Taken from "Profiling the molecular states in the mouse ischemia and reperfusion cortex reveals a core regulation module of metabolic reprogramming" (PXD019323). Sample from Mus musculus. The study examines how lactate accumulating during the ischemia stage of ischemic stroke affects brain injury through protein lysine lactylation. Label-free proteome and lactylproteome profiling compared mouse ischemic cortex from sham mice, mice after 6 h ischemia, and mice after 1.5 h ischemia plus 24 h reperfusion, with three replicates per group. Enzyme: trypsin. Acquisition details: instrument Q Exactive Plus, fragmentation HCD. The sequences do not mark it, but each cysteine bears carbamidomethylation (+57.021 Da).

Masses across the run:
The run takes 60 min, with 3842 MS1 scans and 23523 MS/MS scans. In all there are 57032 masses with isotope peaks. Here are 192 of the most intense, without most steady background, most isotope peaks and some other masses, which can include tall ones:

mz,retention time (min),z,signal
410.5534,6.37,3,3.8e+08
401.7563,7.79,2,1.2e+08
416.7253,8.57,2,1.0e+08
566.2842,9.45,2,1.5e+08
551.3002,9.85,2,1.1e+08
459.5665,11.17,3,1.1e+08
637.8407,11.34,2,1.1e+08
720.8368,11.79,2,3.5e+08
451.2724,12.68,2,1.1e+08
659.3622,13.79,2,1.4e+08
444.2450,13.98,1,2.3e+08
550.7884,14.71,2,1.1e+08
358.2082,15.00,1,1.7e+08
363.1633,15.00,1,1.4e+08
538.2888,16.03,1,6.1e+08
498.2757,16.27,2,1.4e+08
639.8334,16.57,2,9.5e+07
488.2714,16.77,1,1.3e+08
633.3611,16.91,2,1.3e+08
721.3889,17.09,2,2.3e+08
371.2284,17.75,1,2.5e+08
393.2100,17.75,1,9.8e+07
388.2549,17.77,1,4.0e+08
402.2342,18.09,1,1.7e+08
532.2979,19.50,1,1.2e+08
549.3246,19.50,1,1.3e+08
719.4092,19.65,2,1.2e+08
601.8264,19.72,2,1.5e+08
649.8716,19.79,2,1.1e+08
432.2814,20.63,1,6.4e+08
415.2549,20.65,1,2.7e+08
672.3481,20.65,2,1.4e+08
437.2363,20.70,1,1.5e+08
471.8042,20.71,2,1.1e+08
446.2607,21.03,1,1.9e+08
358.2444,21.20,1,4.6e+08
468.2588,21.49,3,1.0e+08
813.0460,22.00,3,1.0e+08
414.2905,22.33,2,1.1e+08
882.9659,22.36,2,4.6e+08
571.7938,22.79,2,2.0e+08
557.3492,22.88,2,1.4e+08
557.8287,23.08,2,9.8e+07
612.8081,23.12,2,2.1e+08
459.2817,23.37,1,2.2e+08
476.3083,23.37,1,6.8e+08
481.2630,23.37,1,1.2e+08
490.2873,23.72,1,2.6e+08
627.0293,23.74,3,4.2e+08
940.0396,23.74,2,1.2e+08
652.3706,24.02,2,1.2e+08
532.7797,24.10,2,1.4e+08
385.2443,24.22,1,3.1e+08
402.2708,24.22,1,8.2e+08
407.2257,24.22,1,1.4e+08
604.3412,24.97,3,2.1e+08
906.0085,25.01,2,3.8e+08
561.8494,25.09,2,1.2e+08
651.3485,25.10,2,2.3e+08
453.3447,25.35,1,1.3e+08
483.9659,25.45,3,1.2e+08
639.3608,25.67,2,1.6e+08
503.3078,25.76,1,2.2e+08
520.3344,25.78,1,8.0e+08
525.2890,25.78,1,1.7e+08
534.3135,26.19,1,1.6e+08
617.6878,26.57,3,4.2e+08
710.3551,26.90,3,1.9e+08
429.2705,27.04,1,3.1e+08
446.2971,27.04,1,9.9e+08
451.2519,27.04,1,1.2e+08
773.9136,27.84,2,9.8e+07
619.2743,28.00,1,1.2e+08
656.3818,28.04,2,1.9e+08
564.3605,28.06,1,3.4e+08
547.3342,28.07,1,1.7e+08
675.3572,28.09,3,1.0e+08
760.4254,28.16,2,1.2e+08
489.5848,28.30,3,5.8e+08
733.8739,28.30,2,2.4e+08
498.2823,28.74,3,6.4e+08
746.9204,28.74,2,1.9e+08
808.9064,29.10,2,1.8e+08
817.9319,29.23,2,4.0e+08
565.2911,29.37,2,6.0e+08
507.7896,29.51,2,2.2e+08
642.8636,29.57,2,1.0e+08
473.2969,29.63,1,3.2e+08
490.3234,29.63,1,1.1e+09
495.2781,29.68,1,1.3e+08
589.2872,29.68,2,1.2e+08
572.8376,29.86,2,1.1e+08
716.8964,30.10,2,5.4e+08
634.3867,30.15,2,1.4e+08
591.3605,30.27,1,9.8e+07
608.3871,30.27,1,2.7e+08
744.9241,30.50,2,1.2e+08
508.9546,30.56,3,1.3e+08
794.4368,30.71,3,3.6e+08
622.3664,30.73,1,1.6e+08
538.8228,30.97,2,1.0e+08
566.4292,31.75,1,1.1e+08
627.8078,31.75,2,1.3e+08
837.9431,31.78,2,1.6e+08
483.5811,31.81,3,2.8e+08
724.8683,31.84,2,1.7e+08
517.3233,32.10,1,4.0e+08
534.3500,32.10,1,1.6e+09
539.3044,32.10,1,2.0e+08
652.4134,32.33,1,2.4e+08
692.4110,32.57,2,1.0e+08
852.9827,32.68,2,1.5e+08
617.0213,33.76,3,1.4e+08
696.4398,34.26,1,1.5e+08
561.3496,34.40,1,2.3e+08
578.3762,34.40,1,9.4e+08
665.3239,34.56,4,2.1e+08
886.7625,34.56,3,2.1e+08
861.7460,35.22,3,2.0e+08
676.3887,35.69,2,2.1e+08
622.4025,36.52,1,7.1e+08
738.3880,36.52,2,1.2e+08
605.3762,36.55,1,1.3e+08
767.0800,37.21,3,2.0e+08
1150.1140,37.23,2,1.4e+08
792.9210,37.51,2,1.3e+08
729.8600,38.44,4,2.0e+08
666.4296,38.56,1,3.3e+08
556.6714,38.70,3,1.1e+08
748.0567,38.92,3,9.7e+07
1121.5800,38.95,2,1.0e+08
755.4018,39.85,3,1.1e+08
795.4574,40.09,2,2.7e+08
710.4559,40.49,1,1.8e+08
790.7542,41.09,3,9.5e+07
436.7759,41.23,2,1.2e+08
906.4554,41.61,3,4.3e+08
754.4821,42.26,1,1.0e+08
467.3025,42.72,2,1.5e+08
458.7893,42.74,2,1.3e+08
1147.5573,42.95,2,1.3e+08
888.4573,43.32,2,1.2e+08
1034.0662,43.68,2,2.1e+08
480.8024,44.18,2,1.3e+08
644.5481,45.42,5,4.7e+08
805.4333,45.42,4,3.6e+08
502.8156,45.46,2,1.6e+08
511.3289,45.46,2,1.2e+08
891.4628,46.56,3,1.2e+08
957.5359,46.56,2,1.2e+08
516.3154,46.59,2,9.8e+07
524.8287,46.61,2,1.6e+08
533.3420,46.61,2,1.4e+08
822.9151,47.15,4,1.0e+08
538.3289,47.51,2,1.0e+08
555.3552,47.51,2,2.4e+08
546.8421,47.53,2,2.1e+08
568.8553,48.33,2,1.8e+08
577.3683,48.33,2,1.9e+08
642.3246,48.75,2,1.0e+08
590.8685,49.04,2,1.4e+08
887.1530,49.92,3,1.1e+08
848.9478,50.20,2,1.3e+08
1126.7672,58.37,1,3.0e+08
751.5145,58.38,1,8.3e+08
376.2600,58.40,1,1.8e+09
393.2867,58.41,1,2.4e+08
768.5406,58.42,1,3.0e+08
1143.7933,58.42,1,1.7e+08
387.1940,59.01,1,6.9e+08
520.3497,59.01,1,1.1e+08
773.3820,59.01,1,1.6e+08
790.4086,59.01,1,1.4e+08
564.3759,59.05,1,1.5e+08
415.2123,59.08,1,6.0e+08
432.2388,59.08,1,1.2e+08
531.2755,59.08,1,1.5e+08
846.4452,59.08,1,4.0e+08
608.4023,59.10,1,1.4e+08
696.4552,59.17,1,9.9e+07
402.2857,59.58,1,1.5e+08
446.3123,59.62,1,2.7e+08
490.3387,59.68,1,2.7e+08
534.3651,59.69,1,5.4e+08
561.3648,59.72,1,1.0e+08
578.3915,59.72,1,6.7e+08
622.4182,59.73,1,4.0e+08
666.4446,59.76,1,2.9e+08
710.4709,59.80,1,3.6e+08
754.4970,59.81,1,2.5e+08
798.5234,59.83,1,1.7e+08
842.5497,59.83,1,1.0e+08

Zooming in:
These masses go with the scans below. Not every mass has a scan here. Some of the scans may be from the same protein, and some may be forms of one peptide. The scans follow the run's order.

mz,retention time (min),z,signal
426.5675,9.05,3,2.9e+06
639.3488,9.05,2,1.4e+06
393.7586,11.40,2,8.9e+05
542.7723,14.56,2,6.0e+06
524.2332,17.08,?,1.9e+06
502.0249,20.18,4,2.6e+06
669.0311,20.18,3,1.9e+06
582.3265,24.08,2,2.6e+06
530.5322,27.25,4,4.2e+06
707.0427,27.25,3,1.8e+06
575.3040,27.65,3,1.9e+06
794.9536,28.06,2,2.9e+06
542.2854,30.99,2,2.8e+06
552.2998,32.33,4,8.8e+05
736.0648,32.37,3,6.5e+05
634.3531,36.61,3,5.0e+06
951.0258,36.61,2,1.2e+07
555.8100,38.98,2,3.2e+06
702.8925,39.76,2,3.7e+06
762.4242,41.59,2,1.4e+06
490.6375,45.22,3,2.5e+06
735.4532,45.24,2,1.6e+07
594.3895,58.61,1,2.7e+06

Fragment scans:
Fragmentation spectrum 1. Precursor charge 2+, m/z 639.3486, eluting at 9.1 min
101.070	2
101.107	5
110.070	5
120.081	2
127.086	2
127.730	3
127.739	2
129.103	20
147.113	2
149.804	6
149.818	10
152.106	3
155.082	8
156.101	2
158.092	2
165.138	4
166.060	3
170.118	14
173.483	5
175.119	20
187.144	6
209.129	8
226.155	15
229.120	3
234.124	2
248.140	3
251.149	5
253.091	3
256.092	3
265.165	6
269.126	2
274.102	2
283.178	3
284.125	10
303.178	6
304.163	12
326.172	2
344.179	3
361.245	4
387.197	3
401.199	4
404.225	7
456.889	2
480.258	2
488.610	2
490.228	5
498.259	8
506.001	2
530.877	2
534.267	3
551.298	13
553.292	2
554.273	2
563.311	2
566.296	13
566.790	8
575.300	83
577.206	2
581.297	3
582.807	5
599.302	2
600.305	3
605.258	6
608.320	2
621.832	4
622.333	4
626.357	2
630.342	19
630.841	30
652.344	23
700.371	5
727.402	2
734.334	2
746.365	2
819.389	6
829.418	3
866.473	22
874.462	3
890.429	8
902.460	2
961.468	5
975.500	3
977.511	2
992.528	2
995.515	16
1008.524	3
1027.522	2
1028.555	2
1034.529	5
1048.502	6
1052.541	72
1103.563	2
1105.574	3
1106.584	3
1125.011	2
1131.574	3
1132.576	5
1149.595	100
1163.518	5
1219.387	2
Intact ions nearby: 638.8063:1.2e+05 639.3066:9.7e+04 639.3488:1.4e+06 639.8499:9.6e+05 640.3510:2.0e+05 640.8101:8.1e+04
Assigned peaks: 101.070 Imm-Q; 101.107 a1+; 120.081 Imm-F; 127.086 internal PG-CO; 155.082 internal PG; 158.092 y1-NH3+; 175.119 y1+; 209.129 b2-NH3+; 226.155 b2+; 265.165 b3-H2O+; 283.178 b3+; 284.125 internal PGE; 303.178 y2+; 326.172 internal EK(hib)-H2O; 344.179 internal EK(hib); 387.197 y3-NH3+; 404.225 y3+; 498.259 y7++; 534.267 y4-NH3+; 551.298 y4+; 566.296 y9-H2O++; 566.790 y9-NH3++; 575.300 y9++; 599.302 internal PGEK(hib)T; 626.357 b5+; 630.342 parent-H2O++; 630.841 parent-NH3++; 652.344 y5+; 727.402 b6+; 866.473 y6+; 874.462 b7+; 975.500 b8+; 977.511 y7-H2O+; 995.515 y7+; 1034.529 y8-H2O+; 1052.541 y8+; 1103.563 b9+; 1131.574 y9-H2O+; 1132.576 y9-NH3+; 1149.595 y9+
Candidate peptides:
#1 KPGEK(hib)TFTQR (confidence 0.90)
Source protein: Non-POU domain-containing octamer-binding protein (Nono, Q99K48)

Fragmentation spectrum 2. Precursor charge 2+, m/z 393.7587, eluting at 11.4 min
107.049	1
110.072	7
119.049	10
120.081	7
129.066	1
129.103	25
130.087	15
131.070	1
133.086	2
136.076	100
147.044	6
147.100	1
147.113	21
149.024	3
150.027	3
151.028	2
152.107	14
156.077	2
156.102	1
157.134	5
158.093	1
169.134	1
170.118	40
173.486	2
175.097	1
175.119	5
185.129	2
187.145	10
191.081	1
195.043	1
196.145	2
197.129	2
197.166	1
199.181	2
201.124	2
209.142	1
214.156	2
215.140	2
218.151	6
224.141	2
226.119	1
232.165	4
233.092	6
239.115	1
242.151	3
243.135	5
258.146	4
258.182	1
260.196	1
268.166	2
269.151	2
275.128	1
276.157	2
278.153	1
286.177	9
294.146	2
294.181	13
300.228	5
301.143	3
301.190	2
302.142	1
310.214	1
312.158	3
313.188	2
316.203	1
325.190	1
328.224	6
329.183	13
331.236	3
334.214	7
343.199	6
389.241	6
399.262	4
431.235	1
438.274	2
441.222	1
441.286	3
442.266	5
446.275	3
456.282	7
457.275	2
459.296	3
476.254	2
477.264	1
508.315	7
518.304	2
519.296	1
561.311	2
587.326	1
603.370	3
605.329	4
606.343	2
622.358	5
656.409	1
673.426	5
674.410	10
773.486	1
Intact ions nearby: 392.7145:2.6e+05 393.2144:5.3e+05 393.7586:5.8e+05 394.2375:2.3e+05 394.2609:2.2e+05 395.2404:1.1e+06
Assigned peaks: 129.103 y1-H2O+; 130.087 y1-NH3+; 147.113 y1+; 187.145 a2+; 197.129 b2-H2O+; 215.140 b2+; 258.146 y2-NH3+; 300.228 a3+; 310.214 b3-H2O+; 328.224 b3+; 329.183 y3-NH3+; 441.286 y4-H2O+; 442.266 y4-NH3+; 459.296 y4+; 673.426 y6+
Candidate peptides:
#1 LTIIAQK (confidence 0.60)
#2 anything else (confidence 0.40)

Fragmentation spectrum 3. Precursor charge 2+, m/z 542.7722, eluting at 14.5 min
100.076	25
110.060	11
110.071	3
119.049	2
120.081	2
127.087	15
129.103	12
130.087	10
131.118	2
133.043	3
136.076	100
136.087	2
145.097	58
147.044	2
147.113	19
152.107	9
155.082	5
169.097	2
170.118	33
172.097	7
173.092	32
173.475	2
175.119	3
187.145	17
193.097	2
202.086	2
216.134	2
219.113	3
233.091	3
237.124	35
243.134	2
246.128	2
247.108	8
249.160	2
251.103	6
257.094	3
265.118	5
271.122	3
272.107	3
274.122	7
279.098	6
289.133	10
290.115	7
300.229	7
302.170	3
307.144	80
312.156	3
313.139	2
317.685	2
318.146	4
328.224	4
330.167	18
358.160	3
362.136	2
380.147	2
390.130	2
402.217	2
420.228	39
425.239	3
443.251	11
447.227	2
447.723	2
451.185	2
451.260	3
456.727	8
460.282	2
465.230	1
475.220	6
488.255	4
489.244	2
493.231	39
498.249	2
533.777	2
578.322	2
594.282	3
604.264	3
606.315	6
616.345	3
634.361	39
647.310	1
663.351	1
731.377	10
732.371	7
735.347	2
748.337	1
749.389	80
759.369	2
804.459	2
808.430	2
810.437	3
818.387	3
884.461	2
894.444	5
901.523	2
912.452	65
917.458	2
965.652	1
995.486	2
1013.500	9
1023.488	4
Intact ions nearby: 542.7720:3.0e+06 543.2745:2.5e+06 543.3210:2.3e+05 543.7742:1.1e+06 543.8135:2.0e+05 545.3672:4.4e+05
Assigned peaks: 129.103 y1-H2O+; 130.087 y1-NH3+; 133.043 Imm-C(cam); 136.076 Imm-Y; 145.097 a2+; 147.113 y1+; 155.082 b2-H2O+; 173.092 b2+; 237.124 internal TY-CO; 246.128 internal LC-CO; 247.108 internal TY-H2O; 251.103 internal YD-CO; 265.118 internal TY; 274.122 internal LC; 279.098 internal YD; 289.133 y2-H2O+; 290.115 y2-NH3+; 300.229 internal K(hib)L-CO; 302.170 internal DK(hib)-CO; 307.144 y2+; 317.685 y4++; 318.146 b3-H2O+; 328.224 internal K(hib)L; 330.167 internal DK(hib); 362.136 internal TYD-H2O; 380.147 internal TYD; 402.217 y3-H2O+; 420.228 y3+; 443.251 internal DK(hib)L; 447.723 y6-H2O++; 451.185 b4+; 456.727 y6++; 488.255 internal K(hib)LC; 493.231 internal YDK(hib); 498.249 y7-H2O++; 594.282 internal TYDK(hib); 606.315 internal YDK(hib)L; 634.361 y4+; 647.310 b5-H2O+; 731.377 y5-H2O+; 749.389 y5+; 894.444 y6-H2O+; 912.452 y6+; 995.486 y7-H2O+; 1013.500 y7+
Candidate peptides:
#1 ATYDK(hib)LCK (confidence 0.90)
Source protein: Small ribosomal subunit protein eS25 (Rps25, P62852)

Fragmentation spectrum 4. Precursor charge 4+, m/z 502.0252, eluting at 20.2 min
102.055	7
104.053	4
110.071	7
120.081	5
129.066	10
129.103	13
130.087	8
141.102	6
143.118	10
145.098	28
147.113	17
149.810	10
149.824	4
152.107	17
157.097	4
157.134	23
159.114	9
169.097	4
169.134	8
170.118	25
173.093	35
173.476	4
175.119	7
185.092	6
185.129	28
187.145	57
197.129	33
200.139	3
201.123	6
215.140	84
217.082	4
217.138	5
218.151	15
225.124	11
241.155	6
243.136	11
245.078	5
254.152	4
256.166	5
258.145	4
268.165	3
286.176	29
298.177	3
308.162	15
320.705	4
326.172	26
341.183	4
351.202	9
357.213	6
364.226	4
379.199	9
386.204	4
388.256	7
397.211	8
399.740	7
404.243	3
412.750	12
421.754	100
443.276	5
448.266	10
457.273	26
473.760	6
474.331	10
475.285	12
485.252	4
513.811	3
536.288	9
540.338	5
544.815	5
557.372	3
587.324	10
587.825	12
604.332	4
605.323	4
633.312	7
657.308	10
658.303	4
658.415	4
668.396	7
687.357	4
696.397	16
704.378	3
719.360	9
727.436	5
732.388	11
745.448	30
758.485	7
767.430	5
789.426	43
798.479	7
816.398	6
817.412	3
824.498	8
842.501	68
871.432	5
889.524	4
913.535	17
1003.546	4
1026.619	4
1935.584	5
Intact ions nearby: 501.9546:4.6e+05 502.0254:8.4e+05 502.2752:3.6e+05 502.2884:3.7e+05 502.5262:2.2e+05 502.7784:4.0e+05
Assigned peaks: 102.055 Imm-E; 110.071 Imm-H; 129.103 y1-H2O+; 130.087 y1-NH3+; 147.113 y1+; 157.134 a2+; 185.129 b2+; 200.139 y2-H2O+; 201.123 y2-NH3+; 218.151 y2+; 254.152 b3-H2O+; 388.256 y4+; 457.273 y5-H2O+; 473.760 b8++; 475.285 y5+; 587.324 b11++; 587.825 b11++ isotope; 604.332 y6+; 633.312 b6+; 719.360 y7+; 732.388 b7+
Candidate peptides:
#1 IASHSHVK(hib)GLGLDESGLAK (confidence 0.90)
Source protein: RuvB-like 1 (Ruvbl1, P60122)

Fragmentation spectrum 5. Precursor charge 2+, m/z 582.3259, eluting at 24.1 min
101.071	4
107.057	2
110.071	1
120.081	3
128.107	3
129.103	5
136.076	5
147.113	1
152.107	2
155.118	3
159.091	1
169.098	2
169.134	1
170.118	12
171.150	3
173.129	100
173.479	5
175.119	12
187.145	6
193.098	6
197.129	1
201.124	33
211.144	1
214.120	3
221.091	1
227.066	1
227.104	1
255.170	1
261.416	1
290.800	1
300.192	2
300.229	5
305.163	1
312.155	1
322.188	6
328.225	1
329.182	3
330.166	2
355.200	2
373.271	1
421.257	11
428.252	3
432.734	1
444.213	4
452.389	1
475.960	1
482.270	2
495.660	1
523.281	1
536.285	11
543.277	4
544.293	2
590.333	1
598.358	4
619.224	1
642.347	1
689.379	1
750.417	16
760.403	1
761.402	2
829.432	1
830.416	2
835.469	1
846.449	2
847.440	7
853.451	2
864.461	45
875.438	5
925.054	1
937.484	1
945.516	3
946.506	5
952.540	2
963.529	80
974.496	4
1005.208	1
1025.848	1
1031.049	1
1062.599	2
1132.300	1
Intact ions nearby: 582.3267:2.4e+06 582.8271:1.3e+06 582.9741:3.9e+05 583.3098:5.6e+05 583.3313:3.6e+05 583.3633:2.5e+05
Assigned peaks: 120.081 Imm-F; 173.129 a2+; 175.119 y1+; 201.124 b2+; 214.120 internal VN; 300.192 b3+; 305.163 y2-NH3+; 322.188 y2+; 329.182 internal NK(hib); 330.166 internal K(hib)D; 421.257 y3+; 428.252 internal VNK(hib); 432.734 y6++; 444.213 internal NK(hib)D; 482.270 y7++; 536.285 y4+; 543.277 internal VNK(hib)D; 750.417 y5+; 846.449 y6-H2O+; 847.440 y6-NH3+; 864.461 y6+; 945.516 y7-H2O+; 946.506 y7-NH3+; 963.529 y7+; 1062.599 y8+
Candidate peptides:
#1 TVVNK(hib)DVFR (confidence 0.90)
Source protein: Large ribosomal subunit protein eL27 (Rpl27, P61358)

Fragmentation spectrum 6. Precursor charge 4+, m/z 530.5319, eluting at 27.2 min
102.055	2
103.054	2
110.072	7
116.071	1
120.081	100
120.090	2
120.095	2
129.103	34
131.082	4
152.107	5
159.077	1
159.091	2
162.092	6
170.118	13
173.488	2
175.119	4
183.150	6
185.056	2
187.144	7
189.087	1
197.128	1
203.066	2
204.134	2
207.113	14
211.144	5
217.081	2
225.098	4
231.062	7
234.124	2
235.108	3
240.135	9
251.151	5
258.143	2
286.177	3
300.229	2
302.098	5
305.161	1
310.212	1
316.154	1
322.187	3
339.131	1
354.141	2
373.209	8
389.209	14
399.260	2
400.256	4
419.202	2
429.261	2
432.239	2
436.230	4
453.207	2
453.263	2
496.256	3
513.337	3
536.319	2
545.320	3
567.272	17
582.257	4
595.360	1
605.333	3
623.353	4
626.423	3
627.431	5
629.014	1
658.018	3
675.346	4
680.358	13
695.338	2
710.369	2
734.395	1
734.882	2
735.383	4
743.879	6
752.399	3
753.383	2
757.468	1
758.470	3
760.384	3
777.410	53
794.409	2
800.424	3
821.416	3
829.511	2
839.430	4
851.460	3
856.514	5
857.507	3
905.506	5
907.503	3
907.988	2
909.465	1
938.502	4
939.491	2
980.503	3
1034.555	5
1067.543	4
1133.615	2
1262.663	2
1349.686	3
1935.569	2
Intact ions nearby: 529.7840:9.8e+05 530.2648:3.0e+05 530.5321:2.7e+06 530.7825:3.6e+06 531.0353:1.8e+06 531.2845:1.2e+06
Assigned peaks: 102.055 Imm-E; 110.072 Imm-H; 120.081 Imm-F; 131.082 internal SA-CO; 159.077 internal SA; 175.119 y1+; 183.150 internal PL-CO; 189.087 internal SE-CO; 207.113 a2+; 211.144 internal PL; 217.081 internal SE; 225.098 internal HS; 235.108 b2+; 251.151 internal LH; 286.177 internal AK(hib); 305.161 y2-NH3+; 316.154 internal SEV; 322.187 y2+; 354.141 internal HSE; 373.209 internal SAK(hib); 389.209 y6++; 399.260 internal AK(hib)L; 419.202 y3-NH3+; 436.230 y3+; 453.263 y7++; 496.256 y12+++; 536.319 internal AK(hib)LH; 567.272 y4+; 605.333 y14+++; 629.014 y15+++; 658.018 y16+++; 675.346 y11++; 680.358 y5+; 734.882 y12-H2O++; 743.879 y12++; 752.399 b6-H2O+; 753.383 b6-NH3+; 760.384 y6-NH3+; 777.410 y6+; 800.424 y13++; 905.506 y7+; 907.503 y14++; 1034.555 y8+; 1067.543 b9-H2O+; 1133.615 y9+; 1262.663 y10+; 1349.686 y11+
Candidate peptides:
#1 FSAK(hib)LHSEVEKPLMNFR (confidence 0.90)
Source protein: Growth arrest-specific protein 7 (Gas7, Q60780)

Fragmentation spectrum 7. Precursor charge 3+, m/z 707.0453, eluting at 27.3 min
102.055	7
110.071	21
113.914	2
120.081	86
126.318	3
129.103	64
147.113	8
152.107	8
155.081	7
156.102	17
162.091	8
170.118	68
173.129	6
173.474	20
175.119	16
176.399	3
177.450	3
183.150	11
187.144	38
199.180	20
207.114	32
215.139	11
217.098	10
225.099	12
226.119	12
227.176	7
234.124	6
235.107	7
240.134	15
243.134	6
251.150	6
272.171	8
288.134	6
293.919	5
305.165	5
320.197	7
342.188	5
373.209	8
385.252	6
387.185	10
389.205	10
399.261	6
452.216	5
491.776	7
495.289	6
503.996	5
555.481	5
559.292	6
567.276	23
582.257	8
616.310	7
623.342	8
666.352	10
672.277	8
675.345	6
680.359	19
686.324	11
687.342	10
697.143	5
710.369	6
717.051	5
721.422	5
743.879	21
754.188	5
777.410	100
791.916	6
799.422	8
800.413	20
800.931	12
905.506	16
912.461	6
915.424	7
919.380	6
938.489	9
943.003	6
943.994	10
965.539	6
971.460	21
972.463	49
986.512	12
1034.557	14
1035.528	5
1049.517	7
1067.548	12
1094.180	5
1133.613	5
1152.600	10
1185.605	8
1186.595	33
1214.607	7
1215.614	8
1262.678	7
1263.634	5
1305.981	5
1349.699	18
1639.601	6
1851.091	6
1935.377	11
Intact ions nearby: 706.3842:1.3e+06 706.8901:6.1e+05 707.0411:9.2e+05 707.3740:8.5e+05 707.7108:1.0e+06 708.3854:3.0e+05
The same neutral mass as scan 6, at another charge and at about the same time. Shared peaks include scan 6's y7+, y8+, y9+, y10+, y11+, y11++, y12++ and y13++.
Assigned peaks: 102.055 Imm-E; 110.071 Imm-H; 120.081 Imm-F; 175.119 y1+; 207.114 a2+; 217.098 b2-H2O+; 235.107 b2+; 288.134 b3-H2O+; 305.165 y2-NH3+; 342.188 internal PLM; 373.209 internal SAK(hib); 389.205 y6++; 399.261 internal AK(hib)L; 567.276 y4+; 666.352 y11-H2O++; 675.345 y11++; 680.359 y5+; 743.879 y12++; 777.410 y6+; 791.916 y13-NH3++; 800.413 y13++; 905.506 y7+; 943.003 y15++; 986.512 b8+; 1034.557 y8+; 1067.548 b9-H2O+; 1133.613 y9+; 1214.607 b10+; 1215.614 b10+ isotope; 1262.678 y10+; 1349.699 y11+
Candidate peptides:
#1 FSAK(hib)LHSEVEKPLMNFR (confidence 0.90)
Source protein: Growth arrest-specific protein 7 (Gas7, Q60780)

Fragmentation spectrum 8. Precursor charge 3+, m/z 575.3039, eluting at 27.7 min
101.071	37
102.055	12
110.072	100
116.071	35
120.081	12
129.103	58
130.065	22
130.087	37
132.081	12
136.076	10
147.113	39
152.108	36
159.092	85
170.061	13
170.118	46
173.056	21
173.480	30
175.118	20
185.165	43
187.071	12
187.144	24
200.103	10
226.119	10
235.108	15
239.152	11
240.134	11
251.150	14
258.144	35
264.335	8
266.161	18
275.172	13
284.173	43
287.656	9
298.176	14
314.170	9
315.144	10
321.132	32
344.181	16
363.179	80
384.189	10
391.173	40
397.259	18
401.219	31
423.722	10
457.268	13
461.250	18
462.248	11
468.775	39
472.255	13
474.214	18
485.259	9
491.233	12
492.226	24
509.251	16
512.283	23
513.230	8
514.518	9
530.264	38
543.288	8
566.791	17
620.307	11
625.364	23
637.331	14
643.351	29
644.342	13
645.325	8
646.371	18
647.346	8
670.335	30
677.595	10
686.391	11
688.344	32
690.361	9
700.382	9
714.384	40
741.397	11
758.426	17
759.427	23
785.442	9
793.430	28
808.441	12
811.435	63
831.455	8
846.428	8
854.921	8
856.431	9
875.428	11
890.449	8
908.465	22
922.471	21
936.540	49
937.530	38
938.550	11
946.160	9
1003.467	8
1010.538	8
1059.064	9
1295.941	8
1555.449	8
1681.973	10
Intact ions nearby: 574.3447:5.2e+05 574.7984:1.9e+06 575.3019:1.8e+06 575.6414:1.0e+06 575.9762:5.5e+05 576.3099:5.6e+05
Assigned peaks: 101.071 Imm-Q; 102.055 Imm-E; 110.072 Imm-H; 129.103 y1-H2O+; 130.087 y1-NH3+; 147.113 y1+; 159.092 Imm-W; 266.161 y2-H2O+; 284.173 y2+; 314.170 internal ELA; 384.189 b2-NH3+; 397.259 y3+; 401.219 b2+; 457.268 internal K(hib)EL; 461.250 y8-H2O++; 512.283 y4+; 513.230 b3-NH3+; 530.264 b3+; 625.364 y5+; 643.351 b4+; 686.391 a5+; 714.384 b5+; 793.430 y7-H2O+; 811.435 y7+; 922.471 y8-NH3+; 1010.538 y9+
Candidate peptides:
#1 WK(hib)ELAAQGELDLHK (confidence 0.85)
#2 anything else (confidence 0.15)
Source protein: Dual specificity calcium/calmodulin-dependent 3',5'-cyclic nucleotide phosphodiesterase 1A (Pde1a, Q61481)

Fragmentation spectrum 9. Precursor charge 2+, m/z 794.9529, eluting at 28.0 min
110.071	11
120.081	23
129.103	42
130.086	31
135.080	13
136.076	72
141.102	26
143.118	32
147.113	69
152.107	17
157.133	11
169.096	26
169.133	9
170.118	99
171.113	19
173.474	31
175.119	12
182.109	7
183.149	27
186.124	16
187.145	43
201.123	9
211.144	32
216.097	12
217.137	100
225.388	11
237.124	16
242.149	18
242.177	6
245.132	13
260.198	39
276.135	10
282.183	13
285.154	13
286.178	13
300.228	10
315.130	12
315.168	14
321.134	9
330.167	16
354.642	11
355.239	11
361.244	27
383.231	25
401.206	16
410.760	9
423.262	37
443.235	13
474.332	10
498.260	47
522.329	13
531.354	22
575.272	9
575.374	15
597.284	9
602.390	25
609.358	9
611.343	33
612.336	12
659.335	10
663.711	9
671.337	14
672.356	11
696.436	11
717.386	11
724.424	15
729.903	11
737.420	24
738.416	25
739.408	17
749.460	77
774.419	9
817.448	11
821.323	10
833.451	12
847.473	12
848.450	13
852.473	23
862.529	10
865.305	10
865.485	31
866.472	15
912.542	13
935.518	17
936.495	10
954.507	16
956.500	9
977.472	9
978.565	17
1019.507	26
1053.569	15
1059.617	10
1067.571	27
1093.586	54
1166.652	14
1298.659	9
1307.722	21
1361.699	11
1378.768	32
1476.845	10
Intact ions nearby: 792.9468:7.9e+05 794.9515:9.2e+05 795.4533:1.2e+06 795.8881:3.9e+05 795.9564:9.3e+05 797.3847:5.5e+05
Assigned peaks: 129.103 y1-H2O+; 130.086 y1-NH3+; 136.076 Imm-Y; 147.113 y1+; 183.149 a2+; 211.144 b2+; 260.198 y2+; 282.183 b3+; 315.168 internal TNV; 383.231 internal PAK(hib); 401.206 internal AK(hib)D; 423.262 y3+; 498.260 internal PAK(hib)D; 522.329 y4+; 611.343 b5+; 696.436 a6+; 724.424 b6+; 729.903 y12-NH3++; 737.420 y6+; 738.416 y12++; 847.473 y7-H2O+; 848.450 y7-NH3+; 852.473 b7+; 865.485 y7+; 935.518 b8-H2O+; 936.495 b8-NH3+; 978.565 y8+; 1067.571 b9+; 1093.586 y9+; 1166.652 b10+; 1307.722 y10+; 1378.768 y11+
Candidate peptides:
#1 LPAK(hib)DIQTNVYIK (confidence 0.90)
Source protein: 26S proteasome non-ATPase regulatory subunit 8 (Psmd8, Q9CX56)

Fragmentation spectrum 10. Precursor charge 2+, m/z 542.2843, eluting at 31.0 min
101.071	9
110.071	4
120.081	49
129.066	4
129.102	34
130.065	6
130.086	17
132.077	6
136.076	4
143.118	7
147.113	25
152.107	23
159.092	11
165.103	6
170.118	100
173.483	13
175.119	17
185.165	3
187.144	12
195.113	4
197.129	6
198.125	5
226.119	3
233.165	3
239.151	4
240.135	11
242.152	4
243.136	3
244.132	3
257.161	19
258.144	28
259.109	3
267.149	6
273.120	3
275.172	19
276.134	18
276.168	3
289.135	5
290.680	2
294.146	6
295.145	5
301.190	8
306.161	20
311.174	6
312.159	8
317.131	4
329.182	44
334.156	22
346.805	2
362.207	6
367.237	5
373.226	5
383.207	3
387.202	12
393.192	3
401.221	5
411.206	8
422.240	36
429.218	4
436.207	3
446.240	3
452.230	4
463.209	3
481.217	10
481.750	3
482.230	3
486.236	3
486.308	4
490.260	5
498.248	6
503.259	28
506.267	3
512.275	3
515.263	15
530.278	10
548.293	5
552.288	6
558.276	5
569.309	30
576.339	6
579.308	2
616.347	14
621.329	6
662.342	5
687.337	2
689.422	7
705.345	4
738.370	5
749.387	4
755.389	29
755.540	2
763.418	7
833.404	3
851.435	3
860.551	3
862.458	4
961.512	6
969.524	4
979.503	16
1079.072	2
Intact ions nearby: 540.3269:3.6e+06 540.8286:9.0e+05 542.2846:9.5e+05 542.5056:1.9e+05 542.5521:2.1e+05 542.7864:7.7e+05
Assigned peaks: 101.071 Imm-Q; 120.081 Imm-F; 129.102 y1-H2O+; 130.086 y1-NH3+; 147.113 y1+; 159.092 Imm-W; 257.161 y2-H2O+; 258.144 y2-NH3+; 275.172 y2+; 301.190 a2+; 311.174 b2-H2O+; 312.159 b2-NH3+; 329.182 b2+; 422.240 y3+; 515.263 b3+; 552.288 y4-NH3+; 569.309 y4+; 755.389 y5+; 969.524 y6+
Candidate peptides:
#1 NK(hib)WFFQK (confidence 0.90)
Source protein: Large ribosomal subunit protein eL27 (Rpl27, P61358)

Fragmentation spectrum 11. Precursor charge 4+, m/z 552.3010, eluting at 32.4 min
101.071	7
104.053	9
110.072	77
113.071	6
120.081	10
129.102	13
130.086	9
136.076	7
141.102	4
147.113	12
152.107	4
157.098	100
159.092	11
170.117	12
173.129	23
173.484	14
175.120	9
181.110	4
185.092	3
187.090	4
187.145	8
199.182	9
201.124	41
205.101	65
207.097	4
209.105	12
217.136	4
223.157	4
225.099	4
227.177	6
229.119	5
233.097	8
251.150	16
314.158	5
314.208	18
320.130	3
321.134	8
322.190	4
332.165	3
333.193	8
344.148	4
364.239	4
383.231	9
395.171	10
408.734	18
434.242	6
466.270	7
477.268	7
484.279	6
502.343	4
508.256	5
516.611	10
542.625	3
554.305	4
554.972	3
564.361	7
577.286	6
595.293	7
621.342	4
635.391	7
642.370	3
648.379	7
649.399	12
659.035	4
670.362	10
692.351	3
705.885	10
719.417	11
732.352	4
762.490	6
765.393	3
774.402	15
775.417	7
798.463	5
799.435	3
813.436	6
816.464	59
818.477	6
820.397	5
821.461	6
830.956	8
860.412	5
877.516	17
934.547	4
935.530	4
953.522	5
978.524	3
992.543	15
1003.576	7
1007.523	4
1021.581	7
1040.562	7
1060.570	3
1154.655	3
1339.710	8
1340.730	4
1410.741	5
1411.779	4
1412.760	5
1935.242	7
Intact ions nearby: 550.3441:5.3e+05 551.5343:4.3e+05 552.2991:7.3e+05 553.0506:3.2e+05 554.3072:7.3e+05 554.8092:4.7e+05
Assigned peaks: 104.053 Imm-M; 110.072 Imm-H; 129.102 y1-H2O+; 130.086 y1-NH3+; 147.113 y1+; 159.092 Imm-W; 173.129 internal SL-CO; 181.110 internal HA-CO; 199.182 internal LI-CO; 201.124 internal SL; 205.101 a2+; 209.105 internal HA; 223.157 internal LH-CO; 225.099 internal SH; 227.177 internal LI; 229.119 internal DI; 233.097 b2+; 251.150 internal LH; 314.158 internal MSL-H2O; 314.208 internal SLI; 320.130 b3+; 322.190 internal LHA; 332.165 internal MSL; 333.193 y2+; 364.239 internal ILH; 383.231 internal PAK(hib); 395.171 internal HAAD; 408.734 y6++; 434.242 y3+; 477.268 y7++; 484.279 internal PAK(hib)T; 516.611 y13+++; 554.305 y14+++; 648.379 y4+; 670.362 y11++; 705.885 y12++; 719.417 y5+; 765.393 y13-H2O++; 774.402 y13++; 798.463 y6-H2O+; 799.435 y6-NH3+; 816.464 y6+; 830.956 y14++; 935.530 y16-NH3++; 953.522 y7+; 978.524 y17-H2O++; 1040.562 y8+; 1339.710 y11+; 1410.741 y12+
Candidate peptides:
#1 TMSLILHAADISHPAK(hib)TWK (confidence 0.90)
Source protein: Dual specificity calcium/calmodulin-dependent 3',5'-cyclic nucleotide phosphodiesterase 1A (Pde1a, Q61481)

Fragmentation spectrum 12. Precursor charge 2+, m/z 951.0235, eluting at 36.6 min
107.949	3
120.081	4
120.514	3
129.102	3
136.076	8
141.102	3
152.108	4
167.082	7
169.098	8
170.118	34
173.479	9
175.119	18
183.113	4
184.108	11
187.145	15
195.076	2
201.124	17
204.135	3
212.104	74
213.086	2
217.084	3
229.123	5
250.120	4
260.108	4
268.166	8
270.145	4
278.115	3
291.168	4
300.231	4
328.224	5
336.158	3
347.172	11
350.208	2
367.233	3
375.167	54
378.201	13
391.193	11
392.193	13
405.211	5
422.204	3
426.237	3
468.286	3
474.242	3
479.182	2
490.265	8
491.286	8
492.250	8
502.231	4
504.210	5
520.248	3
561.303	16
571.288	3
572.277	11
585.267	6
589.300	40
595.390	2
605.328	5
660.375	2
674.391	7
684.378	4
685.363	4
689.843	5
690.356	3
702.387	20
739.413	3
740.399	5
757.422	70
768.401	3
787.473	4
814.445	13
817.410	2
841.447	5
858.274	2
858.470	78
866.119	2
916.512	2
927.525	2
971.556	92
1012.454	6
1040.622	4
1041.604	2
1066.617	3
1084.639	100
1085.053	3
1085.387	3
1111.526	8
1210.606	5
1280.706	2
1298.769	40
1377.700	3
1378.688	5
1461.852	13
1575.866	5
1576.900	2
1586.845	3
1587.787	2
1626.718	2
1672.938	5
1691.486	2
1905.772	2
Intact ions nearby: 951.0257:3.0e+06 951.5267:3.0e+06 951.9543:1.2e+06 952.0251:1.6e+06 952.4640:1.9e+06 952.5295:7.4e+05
Assigned peaks: 136.076 Imm-Y; 141.102 internal PA-CO; 169.098 internal PA; 175.119 y1+; 184.108 internal PN-CO; 201.124 a2+; 212.104 internal PN; 217.084 internal SE; 250.120 internal NY-CO; 268.166 internal PAV; 270.145 internal TPA; 278.115 internal NY; 300.231 internal K(hib)L-CO; 328.224 internal K(hib)L; 350.208 internal YK(hib)-CO; 367.233 internal PAVV; 375.167 internal PNY; 378.201 internal YK(hib); 391.193 y3+; 422.204 b4-H2O+; 490.265 y4+; 491.286 internal YK(hib)L; 492.250 internal NYK(hib); 585.267 b5-H2O+; 589.300 internal PNYK(hib); 605.328 internal NYK(hib)L; 660.375 y6+; 702.387 internal PNYK(hib)L; 739.413 y7-H2O+; 740.399 y7-NH3+; 757.422 y7+; 817.410 b6+; 841.447 y8-NH3+; 858.470 y8+; 971.556 y9+; 1066.617 y10-H2O+; 1084.639 y10+; 1298.769 y11+; 1575.866 y13+; 1672.938 y14+
Candidate peptides:
#1 EVPNYK(hib)LITPAVVSER (confidence 0.90)
Source protein: Small ribosomal subunit protein eS25 (Rps25, P62852)

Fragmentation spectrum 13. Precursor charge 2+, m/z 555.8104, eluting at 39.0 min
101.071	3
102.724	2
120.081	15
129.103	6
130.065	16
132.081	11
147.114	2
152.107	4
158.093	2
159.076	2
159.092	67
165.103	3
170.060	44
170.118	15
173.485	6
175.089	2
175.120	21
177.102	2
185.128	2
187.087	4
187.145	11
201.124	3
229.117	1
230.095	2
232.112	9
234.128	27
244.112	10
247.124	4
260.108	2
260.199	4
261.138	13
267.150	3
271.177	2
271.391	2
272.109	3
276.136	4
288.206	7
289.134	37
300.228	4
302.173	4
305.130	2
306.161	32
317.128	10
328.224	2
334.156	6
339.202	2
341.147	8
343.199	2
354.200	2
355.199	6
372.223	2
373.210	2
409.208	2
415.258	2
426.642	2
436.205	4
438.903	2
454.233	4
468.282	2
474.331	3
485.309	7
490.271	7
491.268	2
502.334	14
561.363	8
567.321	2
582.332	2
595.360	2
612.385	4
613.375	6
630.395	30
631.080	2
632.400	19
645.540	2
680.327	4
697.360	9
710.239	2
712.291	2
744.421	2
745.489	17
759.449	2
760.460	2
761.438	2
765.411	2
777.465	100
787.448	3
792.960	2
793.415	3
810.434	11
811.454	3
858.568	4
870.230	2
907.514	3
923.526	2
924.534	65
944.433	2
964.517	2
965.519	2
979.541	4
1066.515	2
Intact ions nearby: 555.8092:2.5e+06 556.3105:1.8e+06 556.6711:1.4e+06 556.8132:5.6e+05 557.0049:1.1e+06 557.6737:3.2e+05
Assigned peaks: 101.071 Imm-Q; 120.081 Imm-F; 158.093 y1-NH3+; 159.092 Imm-W; 175.120 y1+; 271.177 y2-NH3+; 276.136 internal FQ; 288.206 y2+; 300.228 internal K(hib)L-CO; 306.161 a2+; 328.224 internal K(hib)L; 334.156 b2+; 343.199 internal QK(hib); 485.309 y3-NH3+; 490.271 internal FQK(hib); 502.334 y3+; 612.385 y4-H2O+; 613.375 y4-NH3+; 630.395 y4+; 777.465 y5+; 907.514 y6-NH3+; 924.534 y6+
Candidate peptides:
#1 WFFQK(hib)LR (confidence 0.90)
Source protein: Large ribosomal subunit protein eL27 (Rpl27, P61358)

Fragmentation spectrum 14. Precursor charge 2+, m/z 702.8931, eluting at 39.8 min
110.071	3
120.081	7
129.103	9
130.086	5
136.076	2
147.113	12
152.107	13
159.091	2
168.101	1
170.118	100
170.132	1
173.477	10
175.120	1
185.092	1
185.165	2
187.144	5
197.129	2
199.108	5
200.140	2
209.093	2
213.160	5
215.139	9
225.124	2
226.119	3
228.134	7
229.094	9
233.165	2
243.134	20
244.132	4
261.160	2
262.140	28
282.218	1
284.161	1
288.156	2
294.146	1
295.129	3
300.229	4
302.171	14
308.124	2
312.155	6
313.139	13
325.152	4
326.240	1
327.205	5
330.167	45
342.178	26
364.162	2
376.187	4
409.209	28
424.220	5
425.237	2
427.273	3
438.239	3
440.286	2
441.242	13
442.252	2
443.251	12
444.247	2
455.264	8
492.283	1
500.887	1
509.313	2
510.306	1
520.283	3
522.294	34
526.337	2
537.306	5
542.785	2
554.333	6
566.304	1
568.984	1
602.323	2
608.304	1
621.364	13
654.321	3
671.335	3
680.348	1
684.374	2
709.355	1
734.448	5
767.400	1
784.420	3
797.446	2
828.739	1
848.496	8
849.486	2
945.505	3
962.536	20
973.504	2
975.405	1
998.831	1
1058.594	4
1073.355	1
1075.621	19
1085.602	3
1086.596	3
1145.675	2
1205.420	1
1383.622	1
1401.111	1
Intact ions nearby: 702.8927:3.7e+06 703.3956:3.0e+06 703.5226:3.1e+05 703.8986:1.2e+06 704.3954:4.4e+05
Assigned peaks: 120.081 Imm-F; 129.103 y1-H2O+; 130.086 y1-NH3+; 147.113 y1+; 185.165 internal LV-CO; 200.140 internal LN-CO; 213.160 internal LV; 228.134 internal LN; 229.094 internal NN; 233.165 internal LF-CO; 244.132 y2-H2O+; 261.160 internal LF; 262.140 y2+; 302.171 a2+; 312.155 b2-H2O+; 313.139 b2-NH3+; 327.205 internal NLV; 330.167 b2+; 342.178 internal LNN; 376.187 internal LFD; 409.209 y3+; 425.237 b3-H2O+; 440.286 internal NLVL; 442.252 b7++; 443.251 b3+; 455.264 internal LNNL; 522.294 y4+; 621.364 y5+; 671.335 b5+; 734.448 y6+; 767.400 b6-NH3+; 784.420 b6+; 848.496 y7+; 945.505 y8-NH3+; 962.536 y8+; 1058.594 y9-NH3+; 1075.621 y9+
Candidate peptides:
#1 DK(hib)LNNLVLFDK (confidence 0.90)
Source protein: Small ribosomal subunit protein eS25 (Rps25, P62852)

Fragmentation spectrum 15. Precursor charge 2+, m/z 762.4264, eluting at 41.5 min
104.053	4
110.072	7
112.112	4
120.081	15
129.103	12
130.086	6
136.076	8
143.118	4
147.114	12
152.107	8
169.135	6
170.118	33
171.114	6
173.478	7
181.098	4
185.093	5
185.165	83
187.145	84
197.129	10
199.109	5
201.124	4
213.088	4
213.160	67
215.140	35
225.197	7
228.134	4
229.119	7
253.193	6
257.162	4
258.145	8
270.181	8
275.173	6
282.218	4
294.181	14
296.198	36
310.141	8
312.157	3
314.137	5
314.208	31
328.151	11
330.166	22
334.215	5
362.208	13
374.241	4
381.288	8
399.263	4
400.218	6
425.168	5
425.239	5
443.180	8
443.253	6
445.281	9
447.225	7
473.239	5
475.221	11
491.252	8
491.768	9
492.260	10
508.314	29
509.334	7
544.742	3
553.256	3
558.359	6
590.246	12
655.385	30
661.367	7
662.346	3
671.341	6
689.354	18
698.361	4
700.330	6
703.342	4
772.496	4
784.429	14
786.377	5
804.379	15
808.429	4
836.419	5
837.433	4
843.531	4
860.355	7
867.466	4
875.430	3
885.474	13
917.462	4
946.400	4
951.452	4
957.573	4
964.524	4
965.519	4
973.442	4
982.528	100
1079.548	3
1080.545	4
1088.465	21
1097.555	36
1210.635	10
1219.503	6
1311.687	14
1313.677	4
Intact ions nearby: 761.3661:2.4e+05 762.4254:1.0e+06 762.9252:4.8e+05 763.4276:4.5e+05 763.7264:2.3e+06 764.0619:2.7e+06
Assigned peaks: 120.081 Imm-F; 129.103 y1-H2O+; 130.086 y1-NH3+; 147.114 y1+; 171.114 internal PT-CO; 181.098 internal PT-H2O; 185.093 internal DP-CO; 185.165 a2+; 187.145 internal LT-CO; 197.129 internal LT-H2O; 199.109 internal PT; 201.124 internal ID-CO; 213.088 internal DP; 213.160 b2+; 215.140 internal LT; 229.119 internal ID; 294.181 y2+; 296.198 b3-H2O+; 310.141 internal PTE-H2O; 312.157 internal TID-H2O; 314.137 internal DPT; 314.208 b3+; 328.151 internal PTE; 330.166 internal TID; 334.215 internal FK(hib)-CO; 362.208 internal FK(hib); 443.180 internal DPTE; 443.253 internal LTID; 473.239 internal EFK(hib)-H2O; 475.221 internal PTEF; 491.252 internal EFK(hib); 491.768 y7++; 508.314 y3+; 655.385 y4+; 689.354 internal PTEFK(hib); 784.429 y5+; 836.419 internal PTEFK(hib)F; 867.466 y6-H2O+; 885.474 y6+; 964.524 y7-H2O+; 965.519 y7-H2O+ isotope; 982.528 y7+; 1079.548 y8-H2O+; 1080.545 y8-H2O+ isotope; 1097.555 y8+; 1210.635 y9+; 1311.687 y10+
Candidate peptides:
#1 VLTIDPTEFK(hib)FK (confidence 0.90)
Source protein: Coatomer subunit alpha (Copa, Q8CIE6)

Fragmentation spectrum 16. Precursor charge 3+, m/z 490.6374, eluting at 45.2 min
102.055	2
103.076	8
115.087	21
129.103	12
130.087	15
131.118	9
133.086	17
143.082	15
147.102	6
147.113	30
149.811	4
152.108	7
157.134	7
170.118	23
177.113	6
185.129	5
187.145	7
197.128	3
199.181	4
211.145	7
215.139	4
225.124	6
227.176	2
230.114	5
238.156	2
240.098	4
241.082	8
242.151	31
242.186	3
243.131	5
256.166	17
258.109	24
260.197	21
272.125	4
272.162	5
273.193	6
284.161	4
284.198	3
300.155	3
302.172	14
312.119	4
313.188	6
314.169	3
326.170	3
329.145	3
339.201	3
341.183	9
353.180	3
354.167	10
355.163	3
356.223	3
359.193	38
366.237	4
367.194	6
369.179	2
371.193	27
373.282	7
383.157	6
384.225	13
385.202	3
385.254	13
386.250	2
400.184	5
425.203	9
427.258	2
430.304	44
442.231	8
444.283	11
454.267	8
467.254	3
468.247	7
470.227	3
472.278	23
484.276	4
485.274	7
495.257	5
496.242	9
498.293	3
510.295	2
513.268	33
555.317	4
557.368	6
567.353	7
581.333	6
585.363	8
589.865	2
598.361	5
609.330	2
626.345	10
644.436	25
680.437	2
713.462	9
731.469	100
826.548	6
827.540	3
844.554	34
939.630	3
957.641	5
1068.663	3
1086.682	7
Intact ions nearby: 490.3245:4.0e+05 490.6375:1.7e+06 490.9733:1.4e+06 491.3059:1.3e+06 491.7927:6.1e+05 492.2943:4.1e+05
Assigned peaks: 102.055 Imm-E; 115.087 a2+; 129.103 y1-H2O+; 130.087 y1-NH3+; 143.082 b2+; 147.113 y1+; 157.134 internal AL-CO; 185.129 internal AL; 187.145 y3++; 199.181 internal LL-CO; 227.176 internal LL; 230.114 internal QE-CO; 238.156 b3-H2O+; 240.098 internal QE-H2O; 242.151 internal LQ; 242.186 y2-H2O+; 256.166 b3+; 258.109 internal QE; 260.197 y2+; 272.162 internal K(hib)G; 284.161 internal SK(hib)-H2O; 284.198 internal GLI; 302.172 internal SK(hib); 313.188 internal ALQ; 341.183 internal SK(hib)G-H2O; 353.180 internal LQE-H2O; 359.193 internal SK(hib)G; 366.237 y6++; 371.193 internal LQE; 373.282 y3+; 384.225 b4+; 430.304 y4+; 442.231 internal ALQE; 472.278 internal LSK(hib)G; 484.276 internal LQEL; 485.274 a5+; 495.257 b5-H2O+; 496.242 b5-NH3+; 513.268 b5+; 609.330 b6-NH3+; 644.436 y5+; 713.462 y6-H2O+; 731.469 y6+; 826.548 y7-H2O+; 844.554 y7+; 939.630 y8-H2O+; 957.641 y8+; 1068.663 y9-H2O+; 1086.682 y9+
Candidate peptides:
#1 AALQELLSK(hib)GLIK (confidence 0.90)
Source protein: Small ribosomal subunit protein eS25 (Rps25, P62852)

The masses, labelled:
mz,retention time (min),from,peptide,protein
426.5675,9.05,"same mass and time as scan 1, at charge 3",KPGEK(hib)TFTQR,Nono
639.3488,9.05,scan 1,KPGEK(hib)TFTQR,Nono
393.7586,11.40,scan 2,LTIIAQK (uncertain),-
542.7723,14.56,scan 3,ATYDK(hib)LCK,Rps25
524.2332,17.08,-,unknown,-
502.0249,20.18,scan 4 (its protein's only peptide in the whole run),IASHSHVK(hib)GLGLDESGLAK,Ruvbl1 (rests on one peptide)
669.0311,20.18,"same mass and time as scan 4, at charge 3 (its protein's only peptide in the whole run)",IASHSHVK(hib)GLGLDESGLAK,Ruvbl1 (rests on one peptide)
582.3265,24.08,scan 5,TVVNK(hib)DVFR,Rpl27
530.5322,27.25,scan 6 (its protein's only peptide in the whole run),FSAK(hib)LHSEVEKPLMNFR,Gas7 (rests on one peptide)
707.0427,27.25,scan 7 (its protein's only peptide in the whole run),FSAK(hib)LHSEVEKPLMNFR,Gas7 (rests on one peptide)
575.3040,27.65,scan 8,WK(hib)ELAAQGELDLHK,Pde1a
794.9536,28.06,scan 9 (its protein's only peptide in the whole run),LPAK(hib)DIQTNVYIK,Psmd8 (rests on one peptide)
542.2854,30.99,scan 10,NK(hib)WFFQK,Rpl27
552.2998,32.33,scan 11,TMSLILHAADISHPAK(hib)TWK,Pde1a
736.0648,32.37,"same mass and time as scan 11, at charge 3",TMSLILHAADISHPAK(hib)TWK,Pde1a
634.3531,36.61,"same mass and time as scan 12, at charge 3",EVPNYK(hib)LITPAVVSER,Rps25
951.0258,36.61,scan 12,EVPNYK(hib)LITPAVVSER,Rps25
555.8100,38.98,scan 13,WFFQK(hib)LR,Rpl27
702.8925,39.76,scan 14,DK(hib)LNNLVLFDK,Rps25
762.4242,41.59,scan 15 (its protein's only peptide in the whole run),VLTIDPTEFK(hib)FK,Copa (rests on one peptide)
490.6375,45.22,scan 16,AALQELLSK(hib)GLIK,Rps25
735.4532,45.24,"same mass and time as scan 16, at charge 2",AALQELLSK(hib)GLIK,Rps25
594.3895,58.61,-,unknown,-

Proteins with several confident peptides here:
- Scans 3, 12, 14 and 16: 4 peptides of Small ribosomal subunit protein eS25 (Rps25, P62852). These scans cover residues 42-76 and 86-98 of its 125 residues.
- Scans 5, 10 and 13: 3 peptides of Large ribosomal subunit protein eL27 (Rpl27, P61358). These scans cover residues 94-102 and 127-135 of its 136 residues.
- Scans 8 and 11: 2 peptides of Dual specificity calcium/calmodulin-dependent 3',5'-cyclic nucleotide phosphodiesterase 1A (Pde1a, Q61481). These scans cover residues 357-375 and 515-528 of its 545 residues.